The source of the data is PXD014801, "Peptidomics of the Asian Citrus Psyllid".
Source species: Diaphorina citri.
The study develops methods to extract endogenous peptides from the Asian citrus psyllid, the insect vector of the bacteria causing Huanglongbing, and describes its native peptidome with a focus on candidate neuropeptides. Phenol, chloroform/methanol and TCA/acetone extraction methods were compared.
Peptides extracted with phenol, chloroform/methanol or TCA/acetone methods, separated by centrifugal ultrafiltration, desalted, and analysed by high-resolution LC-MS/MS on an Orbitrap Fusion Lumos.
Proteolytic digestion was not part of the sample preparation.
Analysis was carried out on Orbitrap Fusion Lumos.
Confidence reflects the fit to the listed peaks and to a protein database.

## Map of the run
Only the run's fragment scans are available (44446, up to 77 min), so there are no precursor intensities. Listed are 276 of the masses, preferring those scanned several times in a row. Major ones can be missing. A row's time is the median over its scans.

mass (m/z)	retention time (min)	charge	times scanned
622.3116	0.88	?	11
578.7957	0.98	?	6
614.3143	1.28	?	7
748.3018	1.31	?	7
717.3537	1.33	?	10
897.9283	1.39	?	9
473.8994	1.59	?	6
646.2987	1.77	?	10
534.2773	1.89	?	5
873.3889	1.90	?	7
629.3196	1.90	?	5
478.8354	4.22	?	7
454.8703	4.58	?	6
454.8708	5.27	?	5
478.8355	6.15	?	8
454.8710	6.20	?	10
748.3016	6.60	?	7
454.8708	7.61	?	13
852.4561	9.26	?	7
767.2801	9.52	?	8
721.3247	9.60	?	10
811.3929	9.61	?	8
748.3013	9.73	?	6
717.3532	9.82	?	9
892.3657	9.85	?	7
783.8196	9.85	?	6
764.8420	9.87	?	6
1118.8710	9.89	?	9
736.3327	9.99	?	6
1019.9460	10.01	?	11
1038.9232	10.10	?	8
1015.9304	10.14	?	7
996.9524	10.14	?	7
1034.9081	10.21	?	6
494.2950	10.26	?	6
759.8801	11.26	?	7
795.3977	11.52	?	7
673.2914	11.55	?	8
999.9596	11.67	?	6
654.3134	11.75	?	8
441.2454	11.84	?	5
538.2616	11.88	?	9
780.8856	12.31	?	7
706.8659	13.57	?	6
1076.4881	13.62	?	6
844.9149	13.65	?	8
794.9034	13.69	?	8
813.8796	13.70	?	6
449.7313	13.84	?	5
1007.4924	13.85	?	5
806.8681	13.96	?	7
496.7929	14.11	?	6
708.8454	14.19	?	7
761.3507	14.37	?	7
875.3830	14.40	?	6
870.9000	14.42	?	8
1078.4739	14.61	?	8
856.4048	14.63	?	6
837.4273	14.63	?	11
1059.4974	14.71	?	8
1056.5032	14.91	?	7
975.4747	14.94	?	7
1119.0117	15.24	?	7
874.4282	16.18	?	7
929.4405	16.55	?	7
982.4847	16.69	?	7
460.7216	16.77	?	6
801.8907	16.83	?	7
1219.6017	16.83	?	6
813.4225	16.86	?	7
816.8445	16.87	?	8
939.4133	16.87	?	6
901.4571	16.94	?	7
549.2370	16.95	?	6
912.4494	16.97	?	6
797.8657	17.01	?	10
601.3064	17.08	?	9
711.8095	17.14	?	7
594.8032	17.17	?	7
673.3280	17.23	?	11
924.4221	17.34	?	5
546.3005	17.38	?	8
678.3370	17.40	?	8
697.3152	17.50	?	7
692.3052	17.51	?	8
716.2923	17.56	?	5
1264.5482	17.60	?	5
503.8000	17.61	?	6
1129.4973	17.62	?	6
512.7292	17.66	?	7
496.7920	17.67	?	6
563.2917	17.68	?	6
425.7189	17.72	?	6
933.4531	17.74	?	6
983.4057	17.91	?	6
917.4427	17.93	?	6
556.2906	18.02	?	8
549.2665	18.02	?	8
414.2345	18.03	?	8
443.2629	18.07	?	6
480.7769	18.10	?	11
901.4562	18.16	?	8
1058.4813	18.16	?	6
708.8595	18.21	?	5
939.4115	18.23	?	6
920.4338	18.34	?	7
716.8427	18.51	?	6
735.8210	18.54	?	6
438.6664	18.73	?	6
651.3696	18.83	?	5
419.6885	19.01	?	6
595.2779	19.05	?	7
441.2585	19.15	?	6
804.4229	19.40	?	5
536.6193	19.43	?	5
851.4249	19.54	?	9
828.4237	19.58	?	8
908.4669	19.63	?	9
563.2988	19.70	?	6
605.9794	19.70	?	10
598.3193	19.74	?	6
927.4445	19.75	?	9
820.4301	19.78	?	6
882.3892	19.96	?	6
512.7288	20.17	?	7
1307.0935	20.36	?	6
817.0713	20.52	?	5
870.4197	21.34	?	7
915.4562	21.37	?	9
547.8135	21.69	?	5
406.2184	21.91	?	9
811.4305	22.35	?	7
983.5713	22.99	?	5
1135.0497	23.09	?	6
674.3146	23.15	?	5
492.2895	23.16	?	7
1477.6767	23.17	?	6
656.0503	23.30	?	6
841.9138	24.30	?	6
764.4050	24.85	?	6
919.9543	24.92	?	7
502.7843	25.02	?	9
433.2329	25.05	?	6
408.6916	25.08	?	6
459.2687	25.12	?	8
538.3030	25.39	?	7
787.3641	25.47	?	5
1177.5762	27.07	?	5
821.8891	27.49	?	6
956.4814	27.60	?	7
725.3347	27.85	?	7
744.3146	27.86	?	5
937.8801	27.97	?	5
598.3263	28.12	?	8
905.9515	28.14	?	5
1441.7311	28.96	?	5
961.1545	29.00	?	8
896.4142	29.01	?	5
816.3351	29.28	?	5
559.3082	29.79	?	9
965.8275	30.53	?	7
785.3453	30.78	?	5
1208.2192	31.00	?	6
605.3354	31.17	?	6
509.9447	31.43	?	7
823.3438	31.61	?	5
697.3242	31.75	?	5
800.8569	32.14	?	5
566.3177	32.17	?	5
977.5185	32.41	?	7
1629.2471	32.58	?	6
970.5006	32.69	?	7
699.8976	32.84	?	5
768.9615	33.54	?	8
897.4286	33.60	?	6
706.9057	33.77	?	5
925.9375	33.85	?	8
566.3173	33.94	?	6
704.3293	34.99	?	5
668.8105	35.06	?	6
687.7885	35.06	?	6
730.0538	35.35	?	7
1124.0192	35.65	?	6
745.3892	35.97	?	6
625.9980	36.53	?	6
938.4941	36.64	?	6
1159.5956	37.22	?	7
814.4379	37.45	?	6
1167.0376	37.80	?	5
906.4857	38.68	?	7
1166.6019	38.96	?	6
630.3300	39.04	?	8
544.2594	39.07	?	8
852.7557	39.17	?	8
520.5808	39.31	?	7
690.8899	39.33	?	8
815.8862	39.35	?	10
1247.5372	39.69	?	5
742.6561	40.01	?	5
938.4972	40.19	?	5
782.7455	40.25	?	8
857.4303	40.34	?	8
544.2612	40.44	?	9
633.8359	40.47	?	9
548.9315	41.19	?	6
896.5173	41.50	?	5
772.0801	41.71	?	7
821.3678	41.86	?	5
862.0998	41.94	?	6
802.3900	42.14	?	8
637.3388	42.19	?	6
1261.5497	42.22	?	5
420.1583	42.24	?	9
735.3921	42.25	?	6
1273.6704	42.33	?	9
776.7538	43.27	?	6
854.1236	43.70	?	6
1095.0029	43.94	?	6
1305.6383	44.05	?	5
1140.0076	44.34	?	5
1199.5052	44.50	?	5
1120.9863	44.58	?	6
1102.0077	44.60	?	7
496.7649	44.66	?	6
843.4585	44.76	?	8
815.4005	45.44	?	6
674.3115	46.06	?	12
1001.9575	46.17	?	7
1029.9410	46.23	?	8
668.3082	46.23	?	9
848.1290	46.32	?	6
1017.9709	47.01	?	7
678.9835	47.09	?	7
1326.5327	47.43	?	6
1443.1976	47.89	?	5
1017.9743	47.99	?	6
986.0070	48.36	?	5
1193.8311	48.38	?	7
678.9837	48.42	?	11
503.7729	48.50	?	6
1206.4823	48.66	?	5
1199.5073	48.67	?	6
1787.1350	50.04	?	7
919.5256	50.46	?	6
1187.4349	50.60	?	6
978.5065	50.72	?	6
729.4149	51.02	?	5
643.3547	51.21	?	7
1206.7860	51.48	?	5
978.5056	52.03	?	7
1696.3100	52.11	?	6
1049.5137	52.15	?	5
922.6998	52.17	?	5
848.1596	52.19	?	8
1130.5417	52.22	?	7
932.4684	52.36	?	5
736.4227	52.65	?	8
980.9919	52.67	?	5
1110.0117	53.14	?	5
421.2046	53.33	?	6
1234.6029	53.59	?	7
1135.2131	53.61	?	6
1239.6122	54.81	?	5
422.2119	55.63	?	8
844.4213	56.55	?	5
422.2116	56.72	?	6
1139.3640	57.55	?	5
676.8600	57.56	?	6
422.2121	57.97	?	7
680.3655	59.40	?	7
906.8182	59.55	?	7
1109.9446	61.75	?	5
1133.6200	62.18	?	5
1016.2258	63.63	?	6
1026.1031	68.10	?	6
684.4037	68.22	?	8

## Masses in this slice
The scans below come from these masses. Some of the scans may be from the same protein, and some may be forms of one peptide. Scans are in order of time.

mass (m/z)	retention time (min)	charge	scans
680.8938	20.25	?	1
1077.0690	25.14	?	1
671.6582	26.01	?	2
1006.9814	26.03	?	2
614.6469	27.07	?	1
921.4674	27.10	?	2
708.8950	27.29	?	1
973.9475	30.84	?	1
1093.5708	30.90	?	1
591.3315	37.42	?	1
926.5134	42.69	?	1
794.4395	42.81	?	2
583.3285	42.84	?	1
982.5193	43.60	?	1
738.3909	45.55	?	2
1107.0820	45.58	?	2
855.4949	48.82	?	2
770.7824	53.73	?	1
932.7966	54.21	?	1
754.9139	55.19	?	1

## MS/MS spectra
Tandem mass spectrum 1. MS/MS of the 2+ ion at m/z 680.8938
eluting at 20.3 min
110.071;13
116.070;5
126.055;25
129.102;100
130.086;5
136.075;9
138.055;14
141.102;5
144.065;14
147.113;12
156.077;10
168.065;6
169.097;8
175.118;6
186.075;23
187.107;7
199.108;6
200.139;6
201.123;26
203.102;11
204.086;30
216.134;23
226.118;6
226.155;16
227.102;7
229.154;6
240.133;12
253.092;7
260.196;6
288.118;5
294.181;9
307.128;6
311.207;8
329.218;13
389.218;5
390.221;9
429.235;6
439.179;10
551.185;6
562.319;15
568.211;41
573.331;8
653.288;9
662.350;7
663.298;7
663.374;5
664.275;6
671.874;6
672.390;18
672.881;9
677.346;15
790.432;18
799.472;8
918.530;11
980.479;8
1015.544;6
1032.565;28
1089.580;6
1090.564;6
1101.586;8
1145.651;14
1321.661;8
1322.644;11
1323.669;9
Labelled peaks:
- 147.11: y1
- 260.20: y2
- 562.32: y5
- 677.35: y6
- 790.43: y7
- 918.53: y8
- 1032.57: y9
- 1145.65: y10
- 573.33: y10²⁺
- 216.13: b2
- 329.22: b3
- 799.47: b7
- 1101.59: b10
- 129.10: y1-H2O
- 130.09: y1-NH3
- 1015.54: y9-NH3
- 199.11: b2-NH3
- 311.21: b3-H2O
Best match: SKINKIDTSNLK
Confidence: 0.99
Protein: Uncharacterized protein LOC103515448 (LOC103515448, A0A1S3DBV4)

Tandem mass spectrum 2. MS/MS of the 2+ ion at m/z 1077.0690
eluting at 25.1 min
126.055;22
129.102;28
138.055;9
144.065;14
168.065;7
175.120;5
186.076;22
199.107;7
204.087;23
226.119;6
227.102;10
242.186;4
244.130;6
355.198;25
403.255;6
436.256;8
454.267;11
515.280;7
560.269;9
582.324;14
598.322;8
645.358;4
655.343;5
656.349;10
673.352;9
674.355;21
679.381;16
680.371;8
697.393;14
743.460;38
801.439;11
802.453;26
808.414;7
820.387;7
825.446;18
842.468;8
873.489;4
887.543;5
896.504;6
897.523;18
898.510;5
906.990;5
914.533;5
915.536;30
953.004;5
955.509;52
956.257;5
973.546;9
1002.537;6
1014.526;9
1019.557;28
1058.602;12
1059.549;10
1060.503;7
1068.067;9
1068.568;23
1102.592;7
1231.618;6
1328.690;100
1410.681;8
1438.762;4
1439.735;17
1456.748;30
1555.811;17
Labelled peaks:
- 743.46: y6
- 973.55: y8
- 1102.59: y9
- 1231.62: y10
- 1328.69: y11
- 1456.75: y12
- 1555.81: y13
- 842.47: y14²⁺
- 906.99: y15²⁺
- 955.51: y16²⁺
- 1019.56: y17²⁺
- 244.13: b2
- 598.32: b5
- 697.39: b6
- 825.45: b7
- 1410.68: b12
- 953.00: b16²⁺
- 1002.54: b17²⁺
- 1438.76: y12-H2O
- 1439.74: y12-NH3
- 226.12: b2-H2O
- 227.10: b2-NH3
- 679.38: b6-H2O
- 680.37: b6-NH3
- 808.41: b7-NH3
- 1068.07: prec-H2O²⁺
- 1068.57: prec-NH3²⁺
- 242.19: int. KL
- 355.20: int. KPE
- 454.27: int. PEKV
- 582.32: int. PEKVQ
Best match: DKPEKVQPEETEPRKLVM
Confidence: 0.99
Protein: Titin (LOC103518851, A0A3Q0JD23)

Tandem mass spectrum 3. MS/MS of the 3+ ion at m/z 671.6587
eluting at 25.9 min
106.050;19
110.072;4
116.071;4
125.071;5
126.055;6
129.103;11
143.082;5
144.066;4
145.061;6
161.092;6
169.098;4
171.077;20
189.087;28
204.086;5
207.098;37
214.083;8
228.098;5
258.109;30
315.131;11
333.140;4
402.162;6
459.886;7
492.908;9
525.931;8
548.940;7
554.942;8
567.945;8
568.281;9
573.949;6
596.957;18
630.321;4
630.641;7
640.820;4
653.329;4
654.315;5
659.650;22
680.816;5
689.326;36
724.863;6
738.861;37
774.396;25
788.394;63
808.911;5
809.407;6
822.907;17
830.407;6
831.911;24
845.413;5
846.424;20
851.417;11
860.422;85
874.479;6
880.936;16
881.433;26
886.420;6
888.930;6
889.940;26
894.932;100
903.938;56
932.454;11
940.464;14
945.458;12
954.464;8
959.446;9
Labelled peaks:
- 106.05: y1
- 207.10: y2
- 630.32: b5
- 830.41: b7
- 959.45: b8
- 689.33: b11²⁺
- 738.86: b12²⁺
- 788.39: b13²⁺
- 831.91: b14²⁺
- 860.42: b15²⁺
- 903.94: b16²⁺
- 954.46: b17²⁺
- 189.09: y2-H2O
- 333.14: y4-H2O
- 680.82: b11-NH3²⁺
- 822.91: b14-H2O²⁺
- 851.42: b15-H2O²⁺
- 894.93: b16-H2O²⁺
- 945.46: b17-H2O²⁺
- 145.06: int. SG
Best match: SREKEAEEFRDVVSGSTS
Confidence: 0.99
Protein: NADH dehydrogenase [ubiquinone] 1 beta subcomplex subunit 5, mitochondrial (LOC103508853, A0A3Q0IS94)

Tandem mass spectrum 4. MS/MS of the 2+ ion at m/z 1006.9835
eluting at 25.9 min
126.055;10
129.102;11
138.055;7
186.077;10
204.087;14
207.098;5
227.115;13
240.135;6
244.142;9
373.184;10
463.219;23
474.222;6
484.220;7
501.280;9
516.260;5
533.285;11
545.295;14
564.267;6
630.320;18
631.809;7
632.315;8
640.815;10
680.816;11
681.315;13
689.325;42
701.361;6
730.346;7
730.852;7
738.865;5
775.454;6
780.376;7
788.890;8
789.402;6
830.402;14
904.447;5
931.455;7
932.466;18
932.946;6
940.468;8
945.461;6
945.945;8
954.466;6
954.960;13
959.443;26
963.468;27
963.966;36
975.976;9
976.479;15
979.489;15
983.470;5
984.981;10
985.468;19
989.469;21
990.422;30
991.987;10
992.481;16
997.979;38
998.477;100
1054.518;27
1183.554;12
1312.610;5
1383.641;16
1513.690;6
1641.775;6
Same neutral mass as scan 3, in a different charge state and at about the same time. The peaks in common include that scan's b5, b7, b8, b11²⁺, b12²⁺, b17²⁺ and y2.
Labelled peaks:
- 207.10: y2
- 1054.52: y10
- 1183.55: y11
- 1312.61: y12
- 1383.64: y13
- 963.47: y17²⁺
- 244.14: b2
- 373.18: b3
- 501.28: b4
- 630.32: b5
- 701.36: b6
- 830.40: b7
- 959.44: b8
- 631.81: b10²⁺
- 689.33: b11²⁺
- 738.87: b12²⁺
- 954.47: b17²⁺
- 954.96: y17-NH3²⁺
- 227.12: b2-NH3
- 680.82: b11-NH3²⁺
- 730.35: b12-NH3²⁺
- 945.46: b17-H2O²⁺
- 945.95: b17-NH3²⁺
- 931.46: a8
- 997.98: prec-H2O²⁺
- 998.48: prec-NH3²⁺
- 632.32: b10²⁺ M+1
- 681.32: b11-NH3²⁺ M+1
- 730.85: b12-NH3²⁺ M+1
- 963.97: y17²⁺ M+1
Best match: SREKEAEEFRDVVSGSTS
Confidence: 0.99
Protein: NADH dehydrogenase [ubiquinone] 1 beta subcomplex subunit 5, mitochondrial (LOC103508853, A0A3Q0IS94)

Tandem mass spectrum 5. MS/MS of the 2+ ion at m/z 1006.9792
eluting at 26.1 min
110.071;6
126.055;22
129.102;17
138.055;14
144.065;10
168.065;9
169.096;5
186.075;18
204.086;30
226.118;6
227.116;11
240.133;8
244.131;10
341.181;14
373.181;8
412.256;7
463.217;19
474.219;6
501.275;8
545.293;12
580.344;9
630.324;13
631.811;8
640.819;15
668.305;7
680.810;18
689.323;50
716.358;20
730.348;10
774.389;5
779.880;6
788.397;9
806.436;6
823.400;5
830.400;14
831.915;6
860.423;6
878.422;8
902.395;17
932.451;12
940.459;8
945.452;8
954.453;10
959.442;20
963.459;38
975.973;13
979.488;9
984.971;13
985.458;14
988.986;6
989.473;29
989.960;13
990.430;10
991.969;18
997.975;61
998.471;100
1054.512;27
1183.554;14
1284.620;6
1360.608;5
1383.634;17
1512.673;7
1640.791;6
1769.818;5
The same precursor as scan 4 and at about the same time. Recurring here: scan 4's b8, b10²⁺, b11²⁺, b17²⁺, y10, y11, y13 and y17²⁺.
Labelled peaks:
- 1054.51: y10
- 1183.55: y11
- 1383.63: y13
- 1512.67: y14
- 1640.79: y15
- 1769.82: y16
- 963.46: y17²⁺
- 373.18: b3
- 501.28: b4
- 630.32: b5
- 830.40: b7
- 959.44: b8
- 631.81: b10²⁺
- 689.32: b11²⁺
- 788.40: b13²⁺
- 831.92: b14²⁺
- 860.42: b15²⁺
- 954.45: b17²⁺
- 227.12: b2-NH3
- 1360.61: b11-NH3
- 680.81: b11-NH3²⁺
- 730.35: b12-NH3²⁺
- 779.88: b13-NH3²⁺
- 823.40: b14-NH3²⁺
- 945.45: b17-H2O²⁺
- 997.98: prec-H2O²⁺
- 998.47: prec-NH3²⁺
- 226.12: int. VSG-H2O
- 244.13: int. VSG
Best match: SREKEAEEFRDVVSGSTS
Confidence: 0.99
Protein: NADH dehydrogenase [ubiquinone] 1 beta subcomplex subunit 5, mitochondrial (LOC103508853, A0A3Q0IS94)

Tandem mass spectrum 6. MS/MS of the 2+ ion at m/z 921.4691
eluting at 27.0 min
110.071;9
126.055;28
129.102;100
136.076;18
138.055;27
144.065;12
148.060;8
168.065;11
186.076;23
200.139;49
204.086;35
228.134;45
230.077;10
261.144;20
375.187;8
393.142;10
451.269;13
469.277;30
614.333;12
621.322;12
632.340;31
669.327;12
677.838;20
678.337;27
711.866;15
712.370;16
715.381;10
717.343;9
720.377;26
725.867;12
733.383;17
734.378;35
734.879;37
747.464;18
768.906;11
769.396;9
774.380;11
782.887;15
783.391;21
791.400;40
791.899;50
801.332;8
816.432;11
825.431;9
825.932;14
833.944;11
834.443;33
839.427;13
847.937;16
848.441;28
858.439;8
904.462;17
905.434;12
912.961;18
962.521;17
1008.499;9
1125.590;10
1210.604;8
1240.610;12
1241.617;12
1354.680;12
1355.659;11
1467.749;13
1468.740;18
Labelled peaks:
- 148.06: y1
- 261.14: y2
- 375.19: y3
- 717.34: y6
- 1008.50: y8
- 1210.60: y10
- 469.28: b4
- 632.34: b5
- 733.38: b6
- 834.44: b7
- 962.52: b8
- 1125.59: b9
- 1240.61: b10
- 1354.68: b11
- 677.84: b11²⁺
- 1467.75: b12
- 734.38: b12²⁺
- 791.40: b13²⁺
- 847.94: b14²⁺
- 1355.66: y11-H2O
- 678.34: y11-H2O²⁺
- 451.27: b4-H2O
- 614.33: b5-H2O
- 715.38: b6-H2O
- 816.43: b7-H2O
- 669.33: b11-NH3²⁺
- 725.87: b12-NH3²⁺
- 782.89: b13-NH3²⁺
- 839.43: b14-NH3²⁺
- 912.96: prec-NH3²⁺
- 200.14: int. NI-CO
- 228.13: int. NI
- 230.08: int. DN
- 393.14: int. YDN
- 136.08: imm. Y
- 734.88: b12²⁺ M+1
- 783.39: b13-NH3²⁺ M+1
- 791.90: b13²⁺ M+1
- 848.44: b14²⁺ M+1
- 1241.62: b10 M+1
- 1468.74: b12 M+1
Best match: [Gln->pyro-Glu]-QTKKYTTKYDNINLE
Confidence: 0.99
Protein: Chemosensory protein 4 (CSP4, A0A7T3R153)

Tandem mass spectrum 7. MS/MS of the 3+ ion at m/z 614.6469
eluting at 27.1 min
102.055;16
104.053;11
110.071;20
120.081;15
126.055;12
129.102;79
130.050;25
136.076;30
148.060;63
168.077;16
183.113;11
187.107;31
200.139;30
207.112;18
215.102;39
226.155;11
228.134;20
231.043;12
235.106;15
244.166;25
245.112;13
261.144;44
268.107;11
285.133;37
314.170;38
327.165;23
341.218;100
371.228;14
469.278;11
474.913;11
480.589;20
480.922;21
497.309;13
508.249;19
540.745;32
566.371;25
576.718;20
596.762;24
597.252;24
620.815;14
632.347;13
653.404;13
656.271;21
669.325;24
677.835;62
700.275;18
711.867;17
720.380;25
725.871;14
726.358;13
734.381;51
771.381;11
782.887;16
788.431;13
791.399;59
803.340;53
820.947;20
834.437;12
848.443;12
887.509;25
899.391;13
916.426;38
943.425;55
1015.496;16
Same neutral mass as scan 6, at another charge and at about the same time. The peaks in common include that scan's b4, b5, b7, b11²⁺, b12²⁺, b13²⁺, y1 and y2.
Labelled peaks:
- 148.06: y1
- 261.14: y2
- 469.28: b4
- 632.35: b5
- 834.44: b7
- 620.82: b10²⁺
- 677.84: b11²⁺
- 734.38: b12²⁺
- 791.40: b13²⁺
- 130.05: y1-H2O
- 669.33: b11-NH3²⁺
- 725.87: b12-NH3²⁺
- 782.89: b13-NH3²⁺
- 341.22: int. INL
- 102.06: imm. E
- 136.08: imm. Y
Best match: [Gln->pyro-Glu]-QTKKYTTKYDNINLE
Confidence: 0.99
Protein: Chemosensory protein 4 (CSP4, A0A7T3R153)

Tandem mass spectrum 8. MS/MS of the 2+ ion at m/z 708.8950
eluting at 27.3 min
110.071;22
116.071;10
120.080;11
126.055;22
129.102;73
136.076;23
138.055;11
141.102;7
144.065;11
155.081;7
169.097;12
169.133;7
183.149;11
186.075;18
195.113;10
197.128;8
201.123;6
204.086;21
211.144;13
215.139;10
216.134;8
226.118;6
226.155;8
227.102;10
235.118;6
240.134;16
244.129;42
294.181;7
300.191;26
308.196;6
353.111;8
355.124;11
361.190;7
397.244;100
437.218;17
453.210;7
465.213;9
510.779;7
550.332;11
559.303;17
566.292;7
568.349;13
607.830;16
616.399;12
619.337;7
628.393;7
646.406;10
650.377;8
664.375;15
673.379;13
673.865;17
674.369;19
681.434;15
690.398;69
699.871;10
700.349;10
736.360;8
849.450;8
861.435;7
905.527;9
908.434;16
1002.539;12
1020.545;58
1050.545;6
Labelled peaks:
- 300.19: y3
- 397.24: y4
- 736.36: y7
- 849.45: y8
- 240.13: b2
- 568.35: b5
- 681.43: b6
- 905.53: b8
- 1020.55: b9
- 510.78: b9²⁺
- 559.30: b10²⁺
- 607.83: b11²⁺
- 664.38: b12²⁺
- 550.33: b5-H2O
- 1002.54: b9-H2O
- 308.20: int. PPL
- 453.21: int. LSHD
- 110.07: imm. H
Best match: [Gln->pyro-Glu]-QKSKILSHDPPLA
Confidence: 0.99
Protein: Farnesyl pyrophosphate synthase (LOC103509305, A0A3Q0IYI5)

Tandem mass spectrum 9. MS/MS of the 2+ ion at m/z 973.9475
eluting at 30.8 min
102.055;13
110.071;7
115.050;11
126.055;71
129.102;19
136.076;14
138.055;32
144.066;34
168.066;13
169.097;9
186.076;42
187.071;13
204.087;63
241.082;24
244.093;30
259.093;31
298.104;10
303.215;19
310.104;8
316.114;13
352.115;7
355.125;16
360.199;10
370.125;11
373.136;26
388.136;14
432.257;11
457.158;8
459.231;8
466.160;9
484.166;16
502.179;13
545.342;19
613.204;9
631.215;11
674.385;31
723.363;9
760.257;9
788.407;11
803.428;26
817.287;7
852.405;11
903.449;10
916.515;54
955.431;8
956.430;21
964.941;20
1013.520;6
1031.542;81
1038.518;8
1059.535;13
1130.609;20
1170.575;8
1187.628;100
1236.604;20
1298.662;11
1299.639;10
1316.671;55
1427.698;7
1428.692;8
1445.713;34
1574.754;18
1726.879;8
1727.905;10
Labelled peaks:
- 303.22: y2
- 432.26: y3
- 545.34: y4
- 674.39: y5
- 803.43: y6
- 916.52: y7
- 1031.54: y8
- 1130.61: y9
- 1187.63: y10
- 1316.67: y11
- 1445.71: y12
- 723.36: y12²⁺
- 1574.75: y13
- 852.41: y14²⁺
- 115.05: b2
- 244.09: b3
- 373.14: b4
- 502.18: b5
- 817.29: b8
- 129.10: y1-H2O
- 1013.52: y8-H2O
- 1298.66: y11-H2O
- 1299.64: y11-NH3
- 1427.70: y12-H2O
- 1428.69: y12-NH3
- 355.13: b4-H2O
- 484.17: b5-H2O
- 964.94: prec-H2O²⁺
- 187.07: int. GE
- 241.08: int. EE-H2O
- 259.09: int. EE
- 298.10: int. GEE-H2O
- 316.11: int. GEE
- 370.13: int. EEE-H2O
- 388.14: int. EEE
- 102.06: imm. E
Best match: GGEEEEEGVDLEELERK
Confidence: 0.99
Protein: Lon protease homolog (LOC103517923, A0A1S4ELY5)

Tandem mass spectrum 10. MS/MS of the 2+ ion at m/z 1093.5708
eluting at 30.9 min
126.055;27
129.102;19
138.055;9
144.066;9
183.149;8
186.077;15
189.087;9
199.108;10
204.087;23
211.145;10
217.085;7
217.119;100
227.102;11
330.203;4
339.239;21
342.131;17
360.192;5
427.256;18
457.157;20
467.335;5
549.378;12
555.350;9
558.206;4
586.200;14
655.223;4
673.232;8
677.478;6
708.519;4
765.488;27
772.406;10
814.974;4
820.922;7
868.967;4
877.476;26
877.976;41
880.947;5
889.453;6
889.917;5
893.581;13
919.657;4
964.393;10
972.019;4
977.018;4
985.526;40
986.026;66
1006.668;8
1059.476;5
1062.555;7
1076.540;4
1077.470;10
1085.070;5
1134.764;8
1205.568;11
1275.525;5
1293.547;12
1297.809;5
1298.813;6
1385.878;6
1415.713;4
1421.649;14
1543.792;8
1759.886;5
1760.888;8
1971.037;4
Labelled peaks:
- 217.12: y2
- 330.20: y3
- 427.26: y4
- 555.35: y5
- 765.49: y7
- 893.58: y8
- 1006.67: y9
- 1134.76: y10
- 814.97: y14²⁺
- 217.09: b2
- 558.21: b5
- 673.23: b6
- 1293.55: b11
- 1421.65: b12
- 1759.89: b15
- 199.11: y2-H2O
- 977.02: y17-NH3²⁺
- 655.22: b6-H2O
- 189.09: a2
- 339.24: int. LKP
- 342.13: int. PED
- 457.16: int. PEDD
- 467.34: int. KLKP
- 549.38: int. PLKPL
- 586.20: int. PEDDE
- 1760.89: b15 M+1
Best match: SEPEDDESYKLKPLKPLPT
Confidence: 0.99
Protein: Titin (LOC103518851, A0A3Q0JD23)

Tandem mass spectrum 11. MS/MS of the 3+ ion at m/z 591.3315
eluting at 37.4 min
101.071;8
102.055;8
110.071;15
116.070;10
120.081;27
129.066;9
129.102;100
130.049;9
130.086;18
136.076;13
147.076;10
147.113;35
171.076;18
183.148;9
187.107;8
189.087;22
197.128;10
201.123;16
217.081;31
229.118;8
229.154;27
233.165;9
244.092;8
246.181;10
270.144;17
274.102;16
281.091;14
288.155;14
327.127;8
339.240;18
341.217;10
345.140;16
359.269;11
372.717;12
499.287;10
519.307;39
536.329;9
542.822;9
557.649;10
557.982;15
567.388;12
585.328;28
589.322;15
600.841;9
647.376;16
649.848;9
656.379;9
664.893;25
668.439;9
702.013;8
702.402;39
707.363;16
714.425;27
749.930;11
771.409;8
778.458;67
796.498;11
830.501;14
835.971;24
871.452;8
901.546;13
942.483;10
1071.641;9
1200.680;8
Labelled peaks:
- 147.11: y1
- 246.18: y2
- 359.27: y3
- 589.32: y5
- 702.40: y6
- 830.50: y7
- 901.55: y8
- 1071.64: y10
- 536.33: y10²⁺
- 1200.68: y11
- 600.84: y11²⁺
- 664.89: y12²⁺
- 714.43: y13²⁺
- 778.46: y15²⁺
- 519.31: y15³⁺
- 835.97: y16²⁺
- 557.65: y16³⁺
- 217.08: b2
- 274.10: b3
- 345.14: b4
- 871.45: b9
- 942.48: b10
- 649.85: b13²⁺
- 707.36: b14²⁺
- 129.10: y1-H2O
- 130.09: y1-NH3
- 229.15: y2-NH3
- 656.38: y12-NH3²⁺
- 327.13: b4-H2O
- 189.09: a2
- 585.33: prec-H2O³⁺
- 101.07: int. GA-CO
- 129.07: int. GA
- 201.12: int. ID-CO
- 229.12: int. ID
- 244.09: int. DGA
- 102.06: imm. E
- 557.98: y16³⁺ M+1
Best match: TDGAVKEGLAKIDDLVK
Confidence: 0.99
Protein: Uncharacterized protein LOC103514623 (LOC103514623, A0A3Q0J9F2)

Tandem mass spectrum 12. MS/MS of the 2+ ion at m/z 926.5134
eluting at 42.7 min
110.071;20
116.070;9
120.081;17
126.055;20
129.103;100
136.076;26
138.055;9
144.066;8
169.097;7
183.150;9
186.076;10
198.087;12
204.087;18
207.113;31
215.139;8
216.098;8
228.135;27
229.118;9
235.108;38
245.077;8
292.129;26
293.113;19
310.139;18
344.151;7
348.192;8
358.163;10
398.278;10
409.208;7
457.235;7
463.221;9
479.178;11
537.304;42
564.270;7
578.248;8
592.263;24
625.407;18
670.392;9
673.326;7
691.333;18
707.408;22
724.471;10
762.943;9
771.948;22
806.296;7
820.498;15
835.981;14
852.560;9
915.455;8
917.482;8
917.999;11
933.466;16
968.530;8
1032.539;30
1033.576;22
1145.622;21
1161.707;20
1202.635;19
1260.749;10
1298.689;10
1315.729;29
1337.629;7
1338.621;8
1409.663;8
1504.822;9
Labelled peaks:
- 310.14: y2
- 409.21: y3
- 537.30: y4
- 707.41: y6
- 820.50: y7
- 1161.71: y10
- 1504.82: y13
- 235.11: b2
- 348.19: b3
- 463.22: b4
- 592.26: b5
- 691.33: b6
- 933.47: b8
- 1032.54: b9
- 1145.62: b10
- 1202.64: b11
- 1315.73: b12
- 771.95: b14²⁺
- 835.98: b15²⁺
- 292.13: y2-H2O
- 293.11: y2-NH3
- 673.33: b6-H2O
- 915.46: b8-H2O
- 1298.69: b12-NH3
- 762.94: b14-H2O²⁺
- 207.11: a2
- 564.27: a5
- 918.00: prec-NH3²⁺
- 228.14: int. VQ
- 229.12: int. ID
- 245.08: int. DE
- 358.16: int. IDE
- 398.28: int. GIKV
- 136.08: imm. Y
Best match: AYIDEVKNVIGIKVQY
Confidence: 0.99
Protein: Polyadenylate-binding protein 4-like (LOC103506147, A0A1S4E863)

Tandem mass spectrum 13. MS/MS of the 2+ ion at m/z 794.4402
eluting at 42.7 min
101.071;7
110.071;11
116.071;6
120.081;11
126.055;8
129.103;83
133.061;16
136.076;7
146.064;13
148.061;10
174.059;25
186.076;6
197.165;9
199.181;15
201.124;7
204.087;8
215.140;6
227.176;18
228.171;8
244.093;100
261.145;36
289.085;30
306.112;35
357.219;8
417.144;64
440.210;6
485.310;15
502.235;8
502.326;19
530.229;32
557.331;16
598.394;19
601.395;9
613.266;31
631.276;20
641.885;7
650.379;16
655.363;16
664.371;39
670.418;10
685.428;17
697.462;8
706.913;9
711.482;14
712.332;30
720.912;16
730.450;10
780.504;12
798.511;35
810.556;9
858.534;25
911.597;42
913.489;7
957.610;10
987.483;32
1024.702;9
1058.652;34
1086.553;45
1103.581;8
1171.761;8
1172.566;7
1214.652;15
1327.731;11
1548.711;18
Labelled peaks:
- 148.06: y1
- 261.15: y2
- 502.33: y4
- 601.40: y5
- 858.53: y7
- 957.61: y8
- 1058.65: y9
- 174.06: b1
- 289.09: b2
- 417.14: b3
- 530.23: b4
- 631.28: b5
- 987.48: b8
- 1086.55: b9
- 1214.65: b10
- 1327.73: b11
- 664.37: b11²⁺
- 720.91: b12²⁺
- 641.89: y11-NH3²⁺
- 613.27: b5-H2O
- 712.33: b6-H2O
- 655.36: b11-H2O²⁺
- 146.06: a1
- 502.24: a4
- 199.18: int. IL-CO
- 201.12: int. TV
- 215.14: int. IT
- 227.18: int. IL
- 228.17: int. VK
- 244.09: int. DQ
- 485.31: int. KEVK
- 101.07: imm. Q
Best match: [Acetyl]-MDQITVKEVKILE
Confidence: 0.99
Protein: Spectrin alpha chain (LOC103516242, A0A1S3DD98)

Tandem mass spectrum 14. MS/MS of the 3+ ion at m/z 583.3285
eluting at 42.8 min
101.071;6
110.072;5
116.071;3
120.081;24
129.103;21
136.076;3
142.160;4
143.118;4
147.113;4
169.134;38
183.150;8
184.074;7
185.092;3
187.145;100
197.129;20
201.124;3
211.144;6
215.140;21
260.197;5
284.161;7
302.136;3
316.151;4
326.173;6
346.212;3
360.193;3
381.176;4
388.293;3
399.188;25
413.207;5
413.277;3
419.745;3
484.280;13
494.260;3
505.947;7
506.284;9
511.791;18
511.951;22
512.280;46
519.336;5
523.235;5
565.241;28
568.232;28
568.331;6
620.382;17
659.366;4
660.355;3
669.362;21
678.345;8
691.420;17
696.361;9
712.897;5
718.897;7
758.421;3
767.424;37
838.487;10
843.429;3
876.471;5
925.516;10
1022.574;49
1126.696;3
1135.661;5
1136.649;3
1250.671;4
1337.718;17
Labelled peaks:
- 147.11: y1
- 260.20: y2
- 388.29: y3
- 519.34: y4
- 620.38: y5
- 691.42: y6
- 346.21: y6²⁺
- 838.49: y7
- 419.75: y7²⁺
- 925.52: y8
- 1022.57: y9
- 511.79: y9²⁺
- 1135.66: y10
- 568.33: y10²⁺
- 1337.72: y12
- 669.36: y12²⁺
- 718.90: y13²⁺
- 767.42: y14²⁺
- 511.95: y14³⁺
- 215.14: b2
- 129.10: y1-H2O
- 660.36: y12-H2O²⁺
- 758.42: y14-H2O²⁺
- 197.13: b2-H2O
- 187.15: a2
- 183.15: int. IP-CO
- 185.09: int. PS
- 211.14: int. IP
- 284.16: int. PVS
- 302.14: int. VSD
- 316.15: int. SDL
- 326.17: int. DLP
- 399.19: int. PVSD
- 413.21: int. SDLP
- 120.08: imm. F
Best match: TIPVSDLPSFATMKLK
Confidence: 0.99
Protein: Titin (LOC103518851, A0A3Q0JD23)

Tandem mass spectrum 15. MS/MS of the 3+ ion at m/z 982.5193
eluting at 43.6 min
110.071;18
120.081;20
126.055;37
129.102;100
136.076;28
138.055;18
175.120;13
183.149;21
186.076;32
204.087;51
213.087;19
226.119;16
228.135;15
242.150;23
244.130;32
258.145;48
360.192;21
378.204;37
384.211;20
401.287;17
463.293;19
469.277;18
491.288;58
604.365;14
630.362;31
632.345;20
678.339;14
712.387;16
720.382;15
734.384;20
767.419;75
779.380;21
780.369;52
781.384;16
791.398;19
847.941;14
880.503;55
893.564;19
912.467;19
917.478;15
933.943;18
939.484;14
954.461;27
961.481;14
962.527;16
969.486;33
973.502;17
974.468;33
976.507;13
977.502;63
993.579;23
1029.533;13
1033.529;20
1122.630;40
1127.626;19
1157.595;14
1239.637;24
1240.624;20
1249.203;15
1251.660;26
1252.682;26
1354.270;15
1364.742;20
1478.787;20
Relative to scan 6, the neutral mass is about 1103.61 Da heavier. The peaks in common include that scan's b4, b5, b8, b10, b12²⁺, b13²⁺ and b14²⁺. Moved by the same mass: scan 6's y1 to 1251.66 (y10 here), y2 to 1364.74 (y11 here), y3 to 1478.79 (y12 here).
Labelled peaks:
- 401.29: y3
- 630.36: y5
- 767.42: y6
- 384.21: y6²⁺
- 880.50: y7
- 993.58: y8
- 1122.63: y9
- 1251.66: y10
- 1364.74: y11
- 1478.79: y12
- 1157.60: y19²⁺
- 213.09: b2
- 469.28: b4
- 632.35: b5
- 962.53: b8
- 1240.62: b10
- 734.38: b12²⁺
- 791.40: b13²⁺
- 847.94: b14²⁺
- 912.47: b15²⁺
- 1033.53: b17²⁺
- 976.51: prec-H2O³⁺
- 110.07: imm. H
- 136.08: imm. Y
Best match: [Gln->pyro-Glu]-QTKKYTTKYDNINLEEIIHNDRLL
Confidence: 0.99
Protein: Chemosensory protein 4 (CSP4, A0A7T3R153)

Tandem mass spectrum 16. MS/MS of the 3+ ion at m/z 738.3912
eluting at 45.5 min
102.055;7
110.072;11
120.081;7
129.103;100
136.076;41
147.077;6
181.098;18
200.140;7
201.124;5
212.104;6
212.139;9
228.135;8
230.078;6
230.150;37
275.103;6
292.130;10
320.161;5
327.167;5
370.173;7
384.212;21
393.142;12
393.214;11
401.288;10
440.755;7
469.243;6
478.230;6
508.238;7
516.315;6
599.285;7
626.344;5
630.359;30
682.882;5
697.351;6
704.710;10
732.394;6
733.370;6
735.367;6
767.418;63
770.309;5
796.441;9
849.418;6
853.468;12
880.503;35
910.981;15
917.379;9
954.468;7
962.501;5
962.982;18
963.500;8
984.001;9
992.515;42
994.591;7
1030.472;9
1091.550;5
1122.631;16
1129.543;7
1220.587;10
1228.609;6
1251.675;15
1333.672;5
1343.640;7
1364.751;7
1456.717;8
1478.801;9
Compared with scan 15, this peptide measures about 732.38 Da lighter. Shared peaks include scan 15's y5, y6, y6²⁺, y7, y9, y10, y11 and y12. Moved by the same mass: that scan's b10 to 508.24 (b4 here).
Labelled peaks:
- 401.29: y3
- 516.32: y4
- 630.36: y5
- 767.42: y6
- 384.21: y6²⁺
- 880.50: y7
- 440.76: y7²⁺
- 1122.63: y9
- 1251.68: y10
- 626.34: y10²⁺
- 1364.75: y11
- 682.88: y11²⁺
- 1478.80: y12
- 796.44: y13²⁺
- 853.47: y14²⁺
- 910.98: y15²⁺
- 992.52: y16²⁺
- 704.71: y17³⁺
- 230.15: b2
- 393.21: b3
- 508.24: b4
- 735.37: b6
- 849.42: b7
- 962.50: b8
- 1091.55: b9
- 1220.59: b10
- 1333.67: b11
- 984.00: y16-NH3²⁺
- 212.14: b2-H2O
- 732.39: prec-H2O³⁺
- 200.14: int. NI-CO
- 228.14: int. NI
- 230.08: int. DN
- 393.14: int. YDN
- 102.06: imm. E
- 110.07: imm. H
- 136.08: imm. Y
Best match: TKYDNINLEEIIHNDRLL
Confidence: 0.99
Protein: Chemosensory protein 4 (CSP4, A0A7T3R153)

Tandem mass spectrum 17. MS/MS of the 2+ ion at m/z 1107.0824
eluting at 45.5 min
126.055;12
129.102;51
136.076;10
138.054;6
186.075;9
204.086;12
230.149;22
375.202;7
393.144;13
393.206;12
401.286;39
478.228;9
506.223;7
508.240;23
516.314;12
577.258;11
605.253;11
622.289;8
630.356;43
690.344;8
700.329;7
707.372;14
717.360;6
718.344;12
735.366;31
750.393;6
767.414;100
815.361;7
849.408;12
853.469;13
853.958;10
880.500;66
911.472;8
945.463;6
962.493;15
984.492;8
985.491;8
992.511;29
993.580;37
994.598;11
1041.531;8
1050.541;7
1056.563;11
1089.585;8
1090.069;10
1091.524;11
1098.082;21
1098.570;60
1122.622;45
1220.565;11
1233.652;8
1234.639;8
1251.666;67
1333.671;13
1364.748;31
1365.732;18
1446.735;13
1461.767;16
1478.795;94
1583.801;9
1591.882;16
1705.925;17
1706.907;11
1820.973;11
The same neutral mass as scan 16, at another charge and at about the same time. The peaks in common include that scan's y6, y7, y9, y10, y11, y12, y14²⁺ and y16²⁺.
Labelled peaks:
- 401.29: y3
- 516.31: y4
- 630.36: y5
- 767.41: y6
- 880.50: y7
- 993.58: y8
- 1122.62: y9
- 1251.67: y10
- 1364.75: y11
- 1478.80: y12
- 1591.88: y13
- 1705.93: y14
- 853.47: y14²⁺
- 992.51: y16²⁺
- 1056.56: y17²⁺
- 230.15: b2
- 393.21: b3
- 508.24: b4
- 622.29: b5
- 735.37: b6
- 849.41: b7
- 962.49: b8
- 1091.52: b9
- 1220.57: b10
- 1333.67: b11
- 1446.74: b12
- 1583.80: b13
- 1041.53: b17²⁺
- 750.39: y6-NH3
- 1233.65: y10-H2O
- 1234.64: y10-NH3
- 1461.77: y12-NH3
- 375.20: b3-H2O
- 605.25: b5-NH3
- 717.36: b6-H2O
- 718.34: b6-NH3
- 945.46: b8-NH3
- 707.37: a6
- 1098.08: prec-H2O²⁺
- 1098.57: prec-NH3²⁺
- 506.22: int. YDNI
- 136.08: imm. Y
Best match: TKYDNINLEEIIHNDRLL
Confidence: 0.99
Protein: Chemosensory protein 4 (CSP4, A0A7T3R153)

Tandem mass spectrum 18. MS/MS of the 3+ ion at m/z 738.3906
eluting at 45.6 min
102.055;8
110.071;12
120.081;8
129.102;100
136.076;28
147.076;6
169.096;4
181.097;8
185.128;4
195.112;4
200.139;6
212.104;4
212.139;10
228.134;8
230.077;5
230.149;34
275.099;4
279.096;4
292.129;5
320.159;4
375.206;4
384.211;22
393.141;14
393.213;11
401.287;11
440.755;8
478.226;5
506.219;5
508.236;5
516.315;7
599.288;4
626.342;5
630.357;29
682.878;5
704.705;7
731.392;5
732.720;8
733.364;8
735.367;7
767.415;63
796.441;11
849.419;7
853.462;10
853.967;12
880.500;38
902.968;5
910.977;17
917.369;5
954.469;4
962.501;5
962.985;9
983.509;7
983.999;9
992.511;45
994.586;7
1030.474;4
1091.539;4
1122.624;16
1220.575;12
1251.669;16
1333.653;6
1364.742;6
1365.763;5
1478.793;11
Same neutral mass as scan 17, in a different charge state and at about the same time. Recurring here: that scan's y6, y7, y9, y10, y11, y12, y14²⁺ and y16²⁺.
Labelled peaks:
- 401.29: y3
- 516.32: y4
- 630.36: y5
- 767.42: y6
- 384.21: y6²⁺
- 880.50: y7
- 440.76: y7²⁺
- 1122.62: y9
- 1251.67: y10
- 626.34: y10²⁺
- 1364.74: y11
- 682.88: y11²⁺
- 1478.79: y12
- 796.44: y13²⁺
- 853.46: y14²⁺
- 910.98: y15²⁺
- 992.51: y16²⁺
- 704.71: y17³⁺
- 230.15: b2
- 393.21: b3
- 508.24: b4
- 735.37: b6
- 962.50: b8
- 1091.54: b9
- 1220.58: b10
- 1333.65: b11
- 731.39: y12-NH3²⁺
- 983.51: y16-H2O²⁺
- 984.00: y16-NH3²⁺
- 212.14: b2-H2O
- 375.21: b3-H2O
- 732.72: prec-NH3³⁺
- 200.14: int. NI-CO
- 228.13: int. NI
- 230.08: int. DN
- 279.10: int. YD
- 393.14: int. YDN
- 102.06: imm. E
- 110.07: imm. H
- 136.08: imm. Y
- 853.97: y14²⁺ M+1
Best match: TKYDNINLEEIIHNDRLL
Confidence: 0.99
Protein: Chemosensory protein 4 (CSP4, A0A7T3R153)

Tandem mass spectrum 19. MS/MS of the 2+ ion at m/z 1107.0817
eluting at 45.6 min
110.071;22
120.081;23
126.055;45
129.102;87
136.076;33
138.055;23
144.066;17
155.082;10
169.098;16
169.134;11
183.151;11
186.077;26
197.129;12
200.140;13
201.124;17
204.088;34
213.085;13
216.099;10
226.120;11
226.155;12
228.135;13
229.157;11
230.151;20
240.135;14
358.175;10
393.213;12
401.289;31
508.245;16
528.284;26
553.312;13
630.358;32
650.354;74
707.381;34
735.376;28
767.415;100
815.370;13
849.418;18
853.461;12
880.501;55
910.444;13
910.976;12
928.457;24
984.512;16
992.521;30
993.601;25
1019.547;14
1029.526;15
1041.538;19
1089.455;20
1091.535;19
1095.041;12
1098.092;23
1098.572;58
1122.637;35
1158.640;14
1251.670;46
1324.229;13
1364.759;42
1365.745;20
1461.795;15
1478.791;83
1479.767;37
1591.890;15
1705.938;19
Same neutral mass as scan 18, at another charge and at about the same time. The peaks in common include that scan's y7, y9, y10, y11, y12, y14²⁺, y15²⁺ and y16²⁺.
Labelled peaks:
- 401.29: y3
- 630.36: y5
- 767.42: y6
- 880.50: y7
- 993.60: y8
- 1122.64: y9
- 1251.67: y10
- 1364.76: y11
- 1478.79: y12
- 1591.89: y13
- 1705.94: y14
- 853.46: y14²⁺
- 910.98: y15²⁺
- 992.52: y16²⁺
- 230.15: b2
- 393.21: b3
- 508.25: b4
- 735.38: b6
- 849.42: b7
- 1091.54: b9
- 1041.54: b17²⁺
- 553.31: y9-NH3²⁺
- 1461.80: y12-NH3
- 1098.09: prec-H2O²⁺
- 1098.57: prec-NH3²⁺
- 200.14: int. NI-CO
- 228.14: int. NI
- 110.07: imm. H
- 136.08: imm. Y
Best match: TKYDNINLEEIIHNDRLL
Confidence: 0.99
Protein: Chemosensory protein 4 (CSP4, A0A7T3R153)

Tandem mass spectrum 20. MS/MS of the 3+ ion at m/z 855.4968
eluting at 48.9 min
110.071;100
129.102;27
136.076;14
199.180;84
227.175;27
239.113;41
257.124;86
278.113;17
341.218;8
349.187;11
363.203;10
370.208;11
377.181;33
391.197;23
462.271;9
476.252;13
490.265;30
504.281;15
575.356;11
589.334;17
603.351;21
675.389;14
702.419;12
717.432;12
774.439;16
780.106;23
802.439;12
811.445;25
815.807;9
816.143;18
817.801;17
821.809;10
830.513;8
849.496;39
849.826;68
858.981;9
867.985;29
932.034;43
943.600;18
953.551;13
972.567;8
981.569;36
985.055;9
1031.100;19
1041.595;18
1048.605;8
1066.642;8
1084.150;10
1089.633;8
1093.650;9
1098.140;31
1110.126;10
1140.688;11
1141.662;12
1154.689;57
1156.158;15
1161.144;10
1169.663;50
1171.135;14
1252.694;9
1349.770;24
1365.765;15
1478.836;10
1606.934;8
Labelled peaks:
- 257.12: y2
- 370.21: y3
- 953.55: y9
- 1066.64: y10
- 1349.77: y12
- 675.39: y12²⁺
- 811.45: y15²⁺
- 867.99: y16²⁺
- 932.03: y17²⁺
- 981.57: y18²⁺
- 1031.10: y19²⁺
- 1169.66: y22²⁺
- 780.11: y22³⁺
- 817.80: y23³⁺
- 227.18: b2
- 341.22: b4
- 504.28: b5
- 603.35: b6
- 702.42: b7
- 830.51: b8
- 943.60: b9
- 1048.61: b20²⁺
- 1098.14: b21²⁺
- 1154.69: b22²⁺
- 239.11: y2-H2O
- 802.44: y15-H2O²⁺
- 858.98: y16-H2O²⁺
- 972.57: y18-H2O²⁺
- 1161.14: y22-NH3²⁺
- 1089.63: b21-NH3²⁺
- 199.18: a2
- 575.36: a6
- 849.50: prec-H2O³⁺
- 849.83: prec-NH3³⁺
- 278.11: int. GGY
- 377.18: int. GGYV
- 391.20: int. IGGY
- 110.07: imm. H
- 136.08: imm. Y
Best match: IIGGYVVKLGSQPWIARIGSVIHT
Confidence: 0.99
Protein: CLIP domain-containing serine protease 2-like isoform X1 (LOC103515258, A0A3Q0JAT2)

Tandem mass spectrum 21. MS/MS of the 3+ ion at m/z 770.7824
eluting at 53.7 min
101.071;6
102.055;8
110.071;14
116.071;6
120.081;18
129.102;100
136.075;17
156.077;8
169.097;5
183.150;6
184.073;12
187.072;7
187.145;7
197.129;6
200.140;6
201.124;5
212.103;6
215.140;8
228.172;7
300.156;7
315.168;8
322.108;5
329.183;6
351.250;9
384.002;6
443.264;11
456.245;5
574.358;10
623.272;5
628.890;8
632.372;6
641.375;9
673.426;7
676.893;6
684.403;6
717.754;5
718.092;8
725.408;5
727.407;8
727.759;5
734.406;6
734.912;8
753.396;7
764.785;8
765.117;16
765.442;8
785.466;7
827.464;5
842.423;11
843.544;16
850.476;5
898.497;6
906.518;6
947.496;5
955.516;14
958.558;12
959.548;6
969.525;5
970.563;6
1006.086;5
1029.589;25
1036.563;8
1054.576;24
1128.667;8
Labelled peaks:
- 574.36: y6
- 673.43: y7
- 843.54: y9
- 958.56: y10
- 1029.59: y11
- 1128.67: y12
- 628.89: y13²⁺
- 906.52: y18²⁺
- 970.56: y19²⁺
- 1006.09: y20²⁺
- 187.07: b2
- 300.16: b3
- 727.41: b7
- 842.42: b8
- 955.52: b9
- 1054.58: b10
- 641.38: b12²⁺
- 676.89: b13²⁺
- 734.41: b14²⁺
- 1036.56: b10-H2O
- 632.37: b12-H2O²⁺
- 725.41: b14-H2O²⁺
- 102.06: a1
- 764.79: prec-H2O³⁺
- 765.12: prec-NH3³⁺
- 315.17: int. TGGV
- 734.91: b14²⁺ M+1
Best match: EGLAKIDDLVKVADGLVKTGGVL
Confidence: 0.99
Protein: Uncharacterized protein LOC103514623 (LOC103514623, A0A3Q0J9F2)

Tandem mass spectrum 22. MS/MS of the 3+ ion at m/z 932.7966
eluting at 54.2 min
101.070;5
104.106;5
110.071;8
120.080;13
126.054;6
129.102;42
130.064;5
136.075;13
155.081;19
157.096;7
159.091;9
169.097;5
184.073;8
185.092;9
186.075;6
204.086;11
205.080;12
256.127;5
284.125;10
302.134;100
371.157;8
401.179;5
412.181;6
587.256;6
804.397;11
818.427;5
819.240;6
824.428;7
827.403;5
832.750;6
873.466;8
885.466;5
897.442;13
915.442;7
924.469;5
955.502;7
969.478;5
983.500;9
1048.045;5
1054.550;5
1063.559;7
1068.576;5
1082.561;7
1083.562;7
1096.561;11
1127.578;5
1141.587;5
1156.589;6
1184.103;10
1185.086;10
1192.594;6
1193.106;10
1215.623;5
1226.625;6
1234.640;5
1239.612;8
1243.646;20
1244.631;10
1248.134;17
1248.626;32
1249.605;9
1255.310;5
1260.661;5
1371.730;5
Labelled peaks:
- 205.08: y2
- 302.13: y3
- 185.09: b2
- 256.13: b3
- 371.16: b4
- 827.40: b8
- 983.50: b9
- 1096.56: b10
- 1243.65: b11
- 1371.73: b12
- 873.47: b15²⁺
- 1048.05: b17²⁺
- 1184.10: b20²⁺
- 1248.13: b21²⁺
- 284.13: y3-H2O
- 412.18: y4-H2O
- 1226.63: b11-NH3
- 1239.61: b21-NH3²⁺
- 157.10: a2
- 955.50: a9
- 1068.58: a10
- 155.08: int. PG
- 169.10: int. PA
- 401.18: int. TGNQ
- 101.07: imm. Q
- 120.08: imm. F
- 136.08: imm. Y
- 159.09: imm. W
- 1248.63: b21²⁺ M+1
Best match: SPADSQLQRLFKQFVYWTGNQPGE
Confidence: 0.99
Protein: Uncharacterized protein LOC108253554 (LOC108253554, A0A1S4EM14)

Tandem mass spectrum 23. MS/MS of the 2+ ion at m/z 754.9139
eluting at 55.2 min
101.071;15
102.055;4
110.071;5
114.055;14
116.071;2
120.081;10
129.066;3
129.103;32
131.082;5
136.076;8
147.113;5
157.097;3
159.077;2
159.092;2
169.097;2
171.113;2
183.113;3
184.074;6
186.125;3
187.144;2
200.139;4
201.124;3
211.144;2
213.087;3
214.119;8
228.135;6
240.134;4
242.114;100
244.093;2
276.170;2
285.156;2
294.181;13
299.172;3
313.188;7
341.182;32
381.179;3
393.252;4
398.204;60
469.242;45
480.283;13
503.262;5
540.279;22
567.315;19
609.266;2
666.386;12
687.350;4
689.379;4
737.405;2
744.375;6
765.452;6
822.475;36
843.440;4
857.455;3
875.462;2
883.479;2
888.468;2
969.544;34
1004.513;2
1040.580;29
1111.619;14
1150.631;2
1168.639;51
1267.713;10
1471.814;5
Labelled peaks:
- 147.11: y1
- 294.18: y2
- 393.25: y3
- 480.28: y4
- 567.32: y5
- 666.39: y6
- 765.45: y7
- 822.48: y8
- 969.54: y9
- 1040.58: y10
- 1111.62: y11
- 1168.64: y12
- 1267.71: y13
- 114.06: b1
- 242.11: b2
- 341.18: b3
- 398.20: b4
- 469.24: b5
- 540.28: b6
- 687.35: b7
- 744.38: b8
- 843.44: b9
- 129.10: y1-H2O
- 276.17: y2-H2O
- 1150.63: y12-H2O
- 689.38: y14-H2O²⁺
- 381.18: b4-NH3
- 214.12: a2
- 313.19: a3
- 129.07: int. GA
- 157.10: int. VG
- 200.14: int. QV-CO
- 228.14: int. QV
- 285.16: int. QVG
- 299.17: int. VGAA
- 101.07: imm. Q
- 120.08: imm. F
Best match: [Acetyl]-AQVGAAFGVVSSVFK
Confidence: 0.90
Protein: Bax inhibitor 1 (LOC103508817, A0A1S4EB21)

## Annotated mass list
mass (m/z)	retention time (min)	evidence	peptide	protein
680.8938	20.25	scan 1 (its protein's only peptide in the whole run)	SKINKIDTSNLK	Uncharacterized protein LOC103515448 (A0A1S3DBV4) (rests on one peptide)
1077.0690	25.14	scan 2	DKPEKVQPEETEPRKLVM	Titin (A0A3Q0JD23)
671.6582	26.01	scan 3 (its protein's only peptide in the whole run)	SREKEAEEFRDVVSGSTS	NADH dehydrogenase [ubiquinone] 1 beta subcomplex subunit 5, mitochondrial (A0A3Q0IS94) (rests on one peptide)
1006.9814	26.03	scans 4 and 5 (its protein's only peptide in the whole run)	SREKEAEEFRDVVSGSTS	NADH dehydrogenase [ubiquinone] 1 beta subcomplex subunit 5, mitochondrial (A0A3Q0IS94) (rests on one peptide)
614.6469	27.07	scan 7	[Gln->pyro-Glu]-QTKKYTTKYDNINLE	CSP4
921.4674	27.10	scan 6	[Gln->pyro-Glu]-QTKKYTTKYDNINLE	CSP4
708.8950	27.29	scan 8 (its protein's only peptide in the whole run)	[Gln->pyro-Glu]-QKSKILSHDPPLA	Farnesyl pyrophosphate synthase (A0A3Q0IYI5) (rests on one peptide)
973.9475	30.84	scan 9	GGEEEEEGVDLEELERK	Lon protease homolog (A0A1S4ELY5)
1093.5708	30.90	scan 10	SEPEDDESYKLKPLKPLPT	Titin (A0A3Q0JD23)
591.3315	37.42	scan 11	TDGAVKEGLAKIDDLVK	Uncharacterized protein LOC103514623 (A0A3Q0J9F2)
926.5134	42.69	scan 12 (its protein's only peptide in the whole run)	AYIDEVKNVIGIKVQY	Polyadenylate-binding protein 4-like (A0A1S4E863) (rests on one peptide)
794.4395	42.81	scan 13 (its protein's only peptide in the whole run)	[Acetyl]-MDQITVKEVKILE	Spectrin alpha chain (A0A1S3DD98) (rests on one peptide)
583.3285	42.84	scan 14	TIPVSDLPSFATMKLK	Titin (A0A3Q0JD23)
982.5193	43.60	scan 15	[Gln->pyro-Glu]-QTKKYTTKYDNINLEEIIHNDRLL	CSP4
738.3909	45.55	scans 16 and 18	TKYDNINLEEIIHNDRLL	CSP4
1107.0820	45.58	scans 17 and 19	TKYDNINLEEIIHNDRLL	CSP4
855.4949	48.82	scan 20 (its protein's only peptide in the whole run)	IIGGYVVKLGSQPWIARIGSVIHT	CLIP domain-containing serine protease 2-like isoform X1 (A0A3Q0JAT2) (rests on one peptide)
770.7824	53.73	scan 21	EGLAKIDDLVKVADGLVKTGGVL	Uncharacterized protein LOC103514623 (A0A3Q0J9F2)
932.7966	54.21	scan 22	SPADSQLQRLFKQFVYWTGNQPGE	Uncharacterized protein LOC108253554 (A0A1S4EM14)
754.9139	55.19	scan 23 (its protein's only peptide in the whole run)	[Acetyl]-AQVGAAFGVVSSVFK	Bax inhibitor 1 (A0A1S4EB21) (rests on one peptide)

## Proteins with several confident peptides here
- Scans 2, 10 and 14: 3 peptides of Titin (LOC103518851, A0A3Q0JD23). These scans cover residues 2879-2896, 2942-2960 and 3701-3716 of its 9015 residues.
- Scans 6, 7, 15, 16, 17, 18 and 19: 3 peptides of Chemosensory protein 4 (CSP4, A0A7T3R153). These scans cover residues 44-67 of its 153 residues.
- Scans 11 and 21: 2 peptides of Uncharacterized protein LOC103514623 (LOC103514623, A0A3Q0J9F2). These scans cover residues 1037-1065 of its 1066 residues.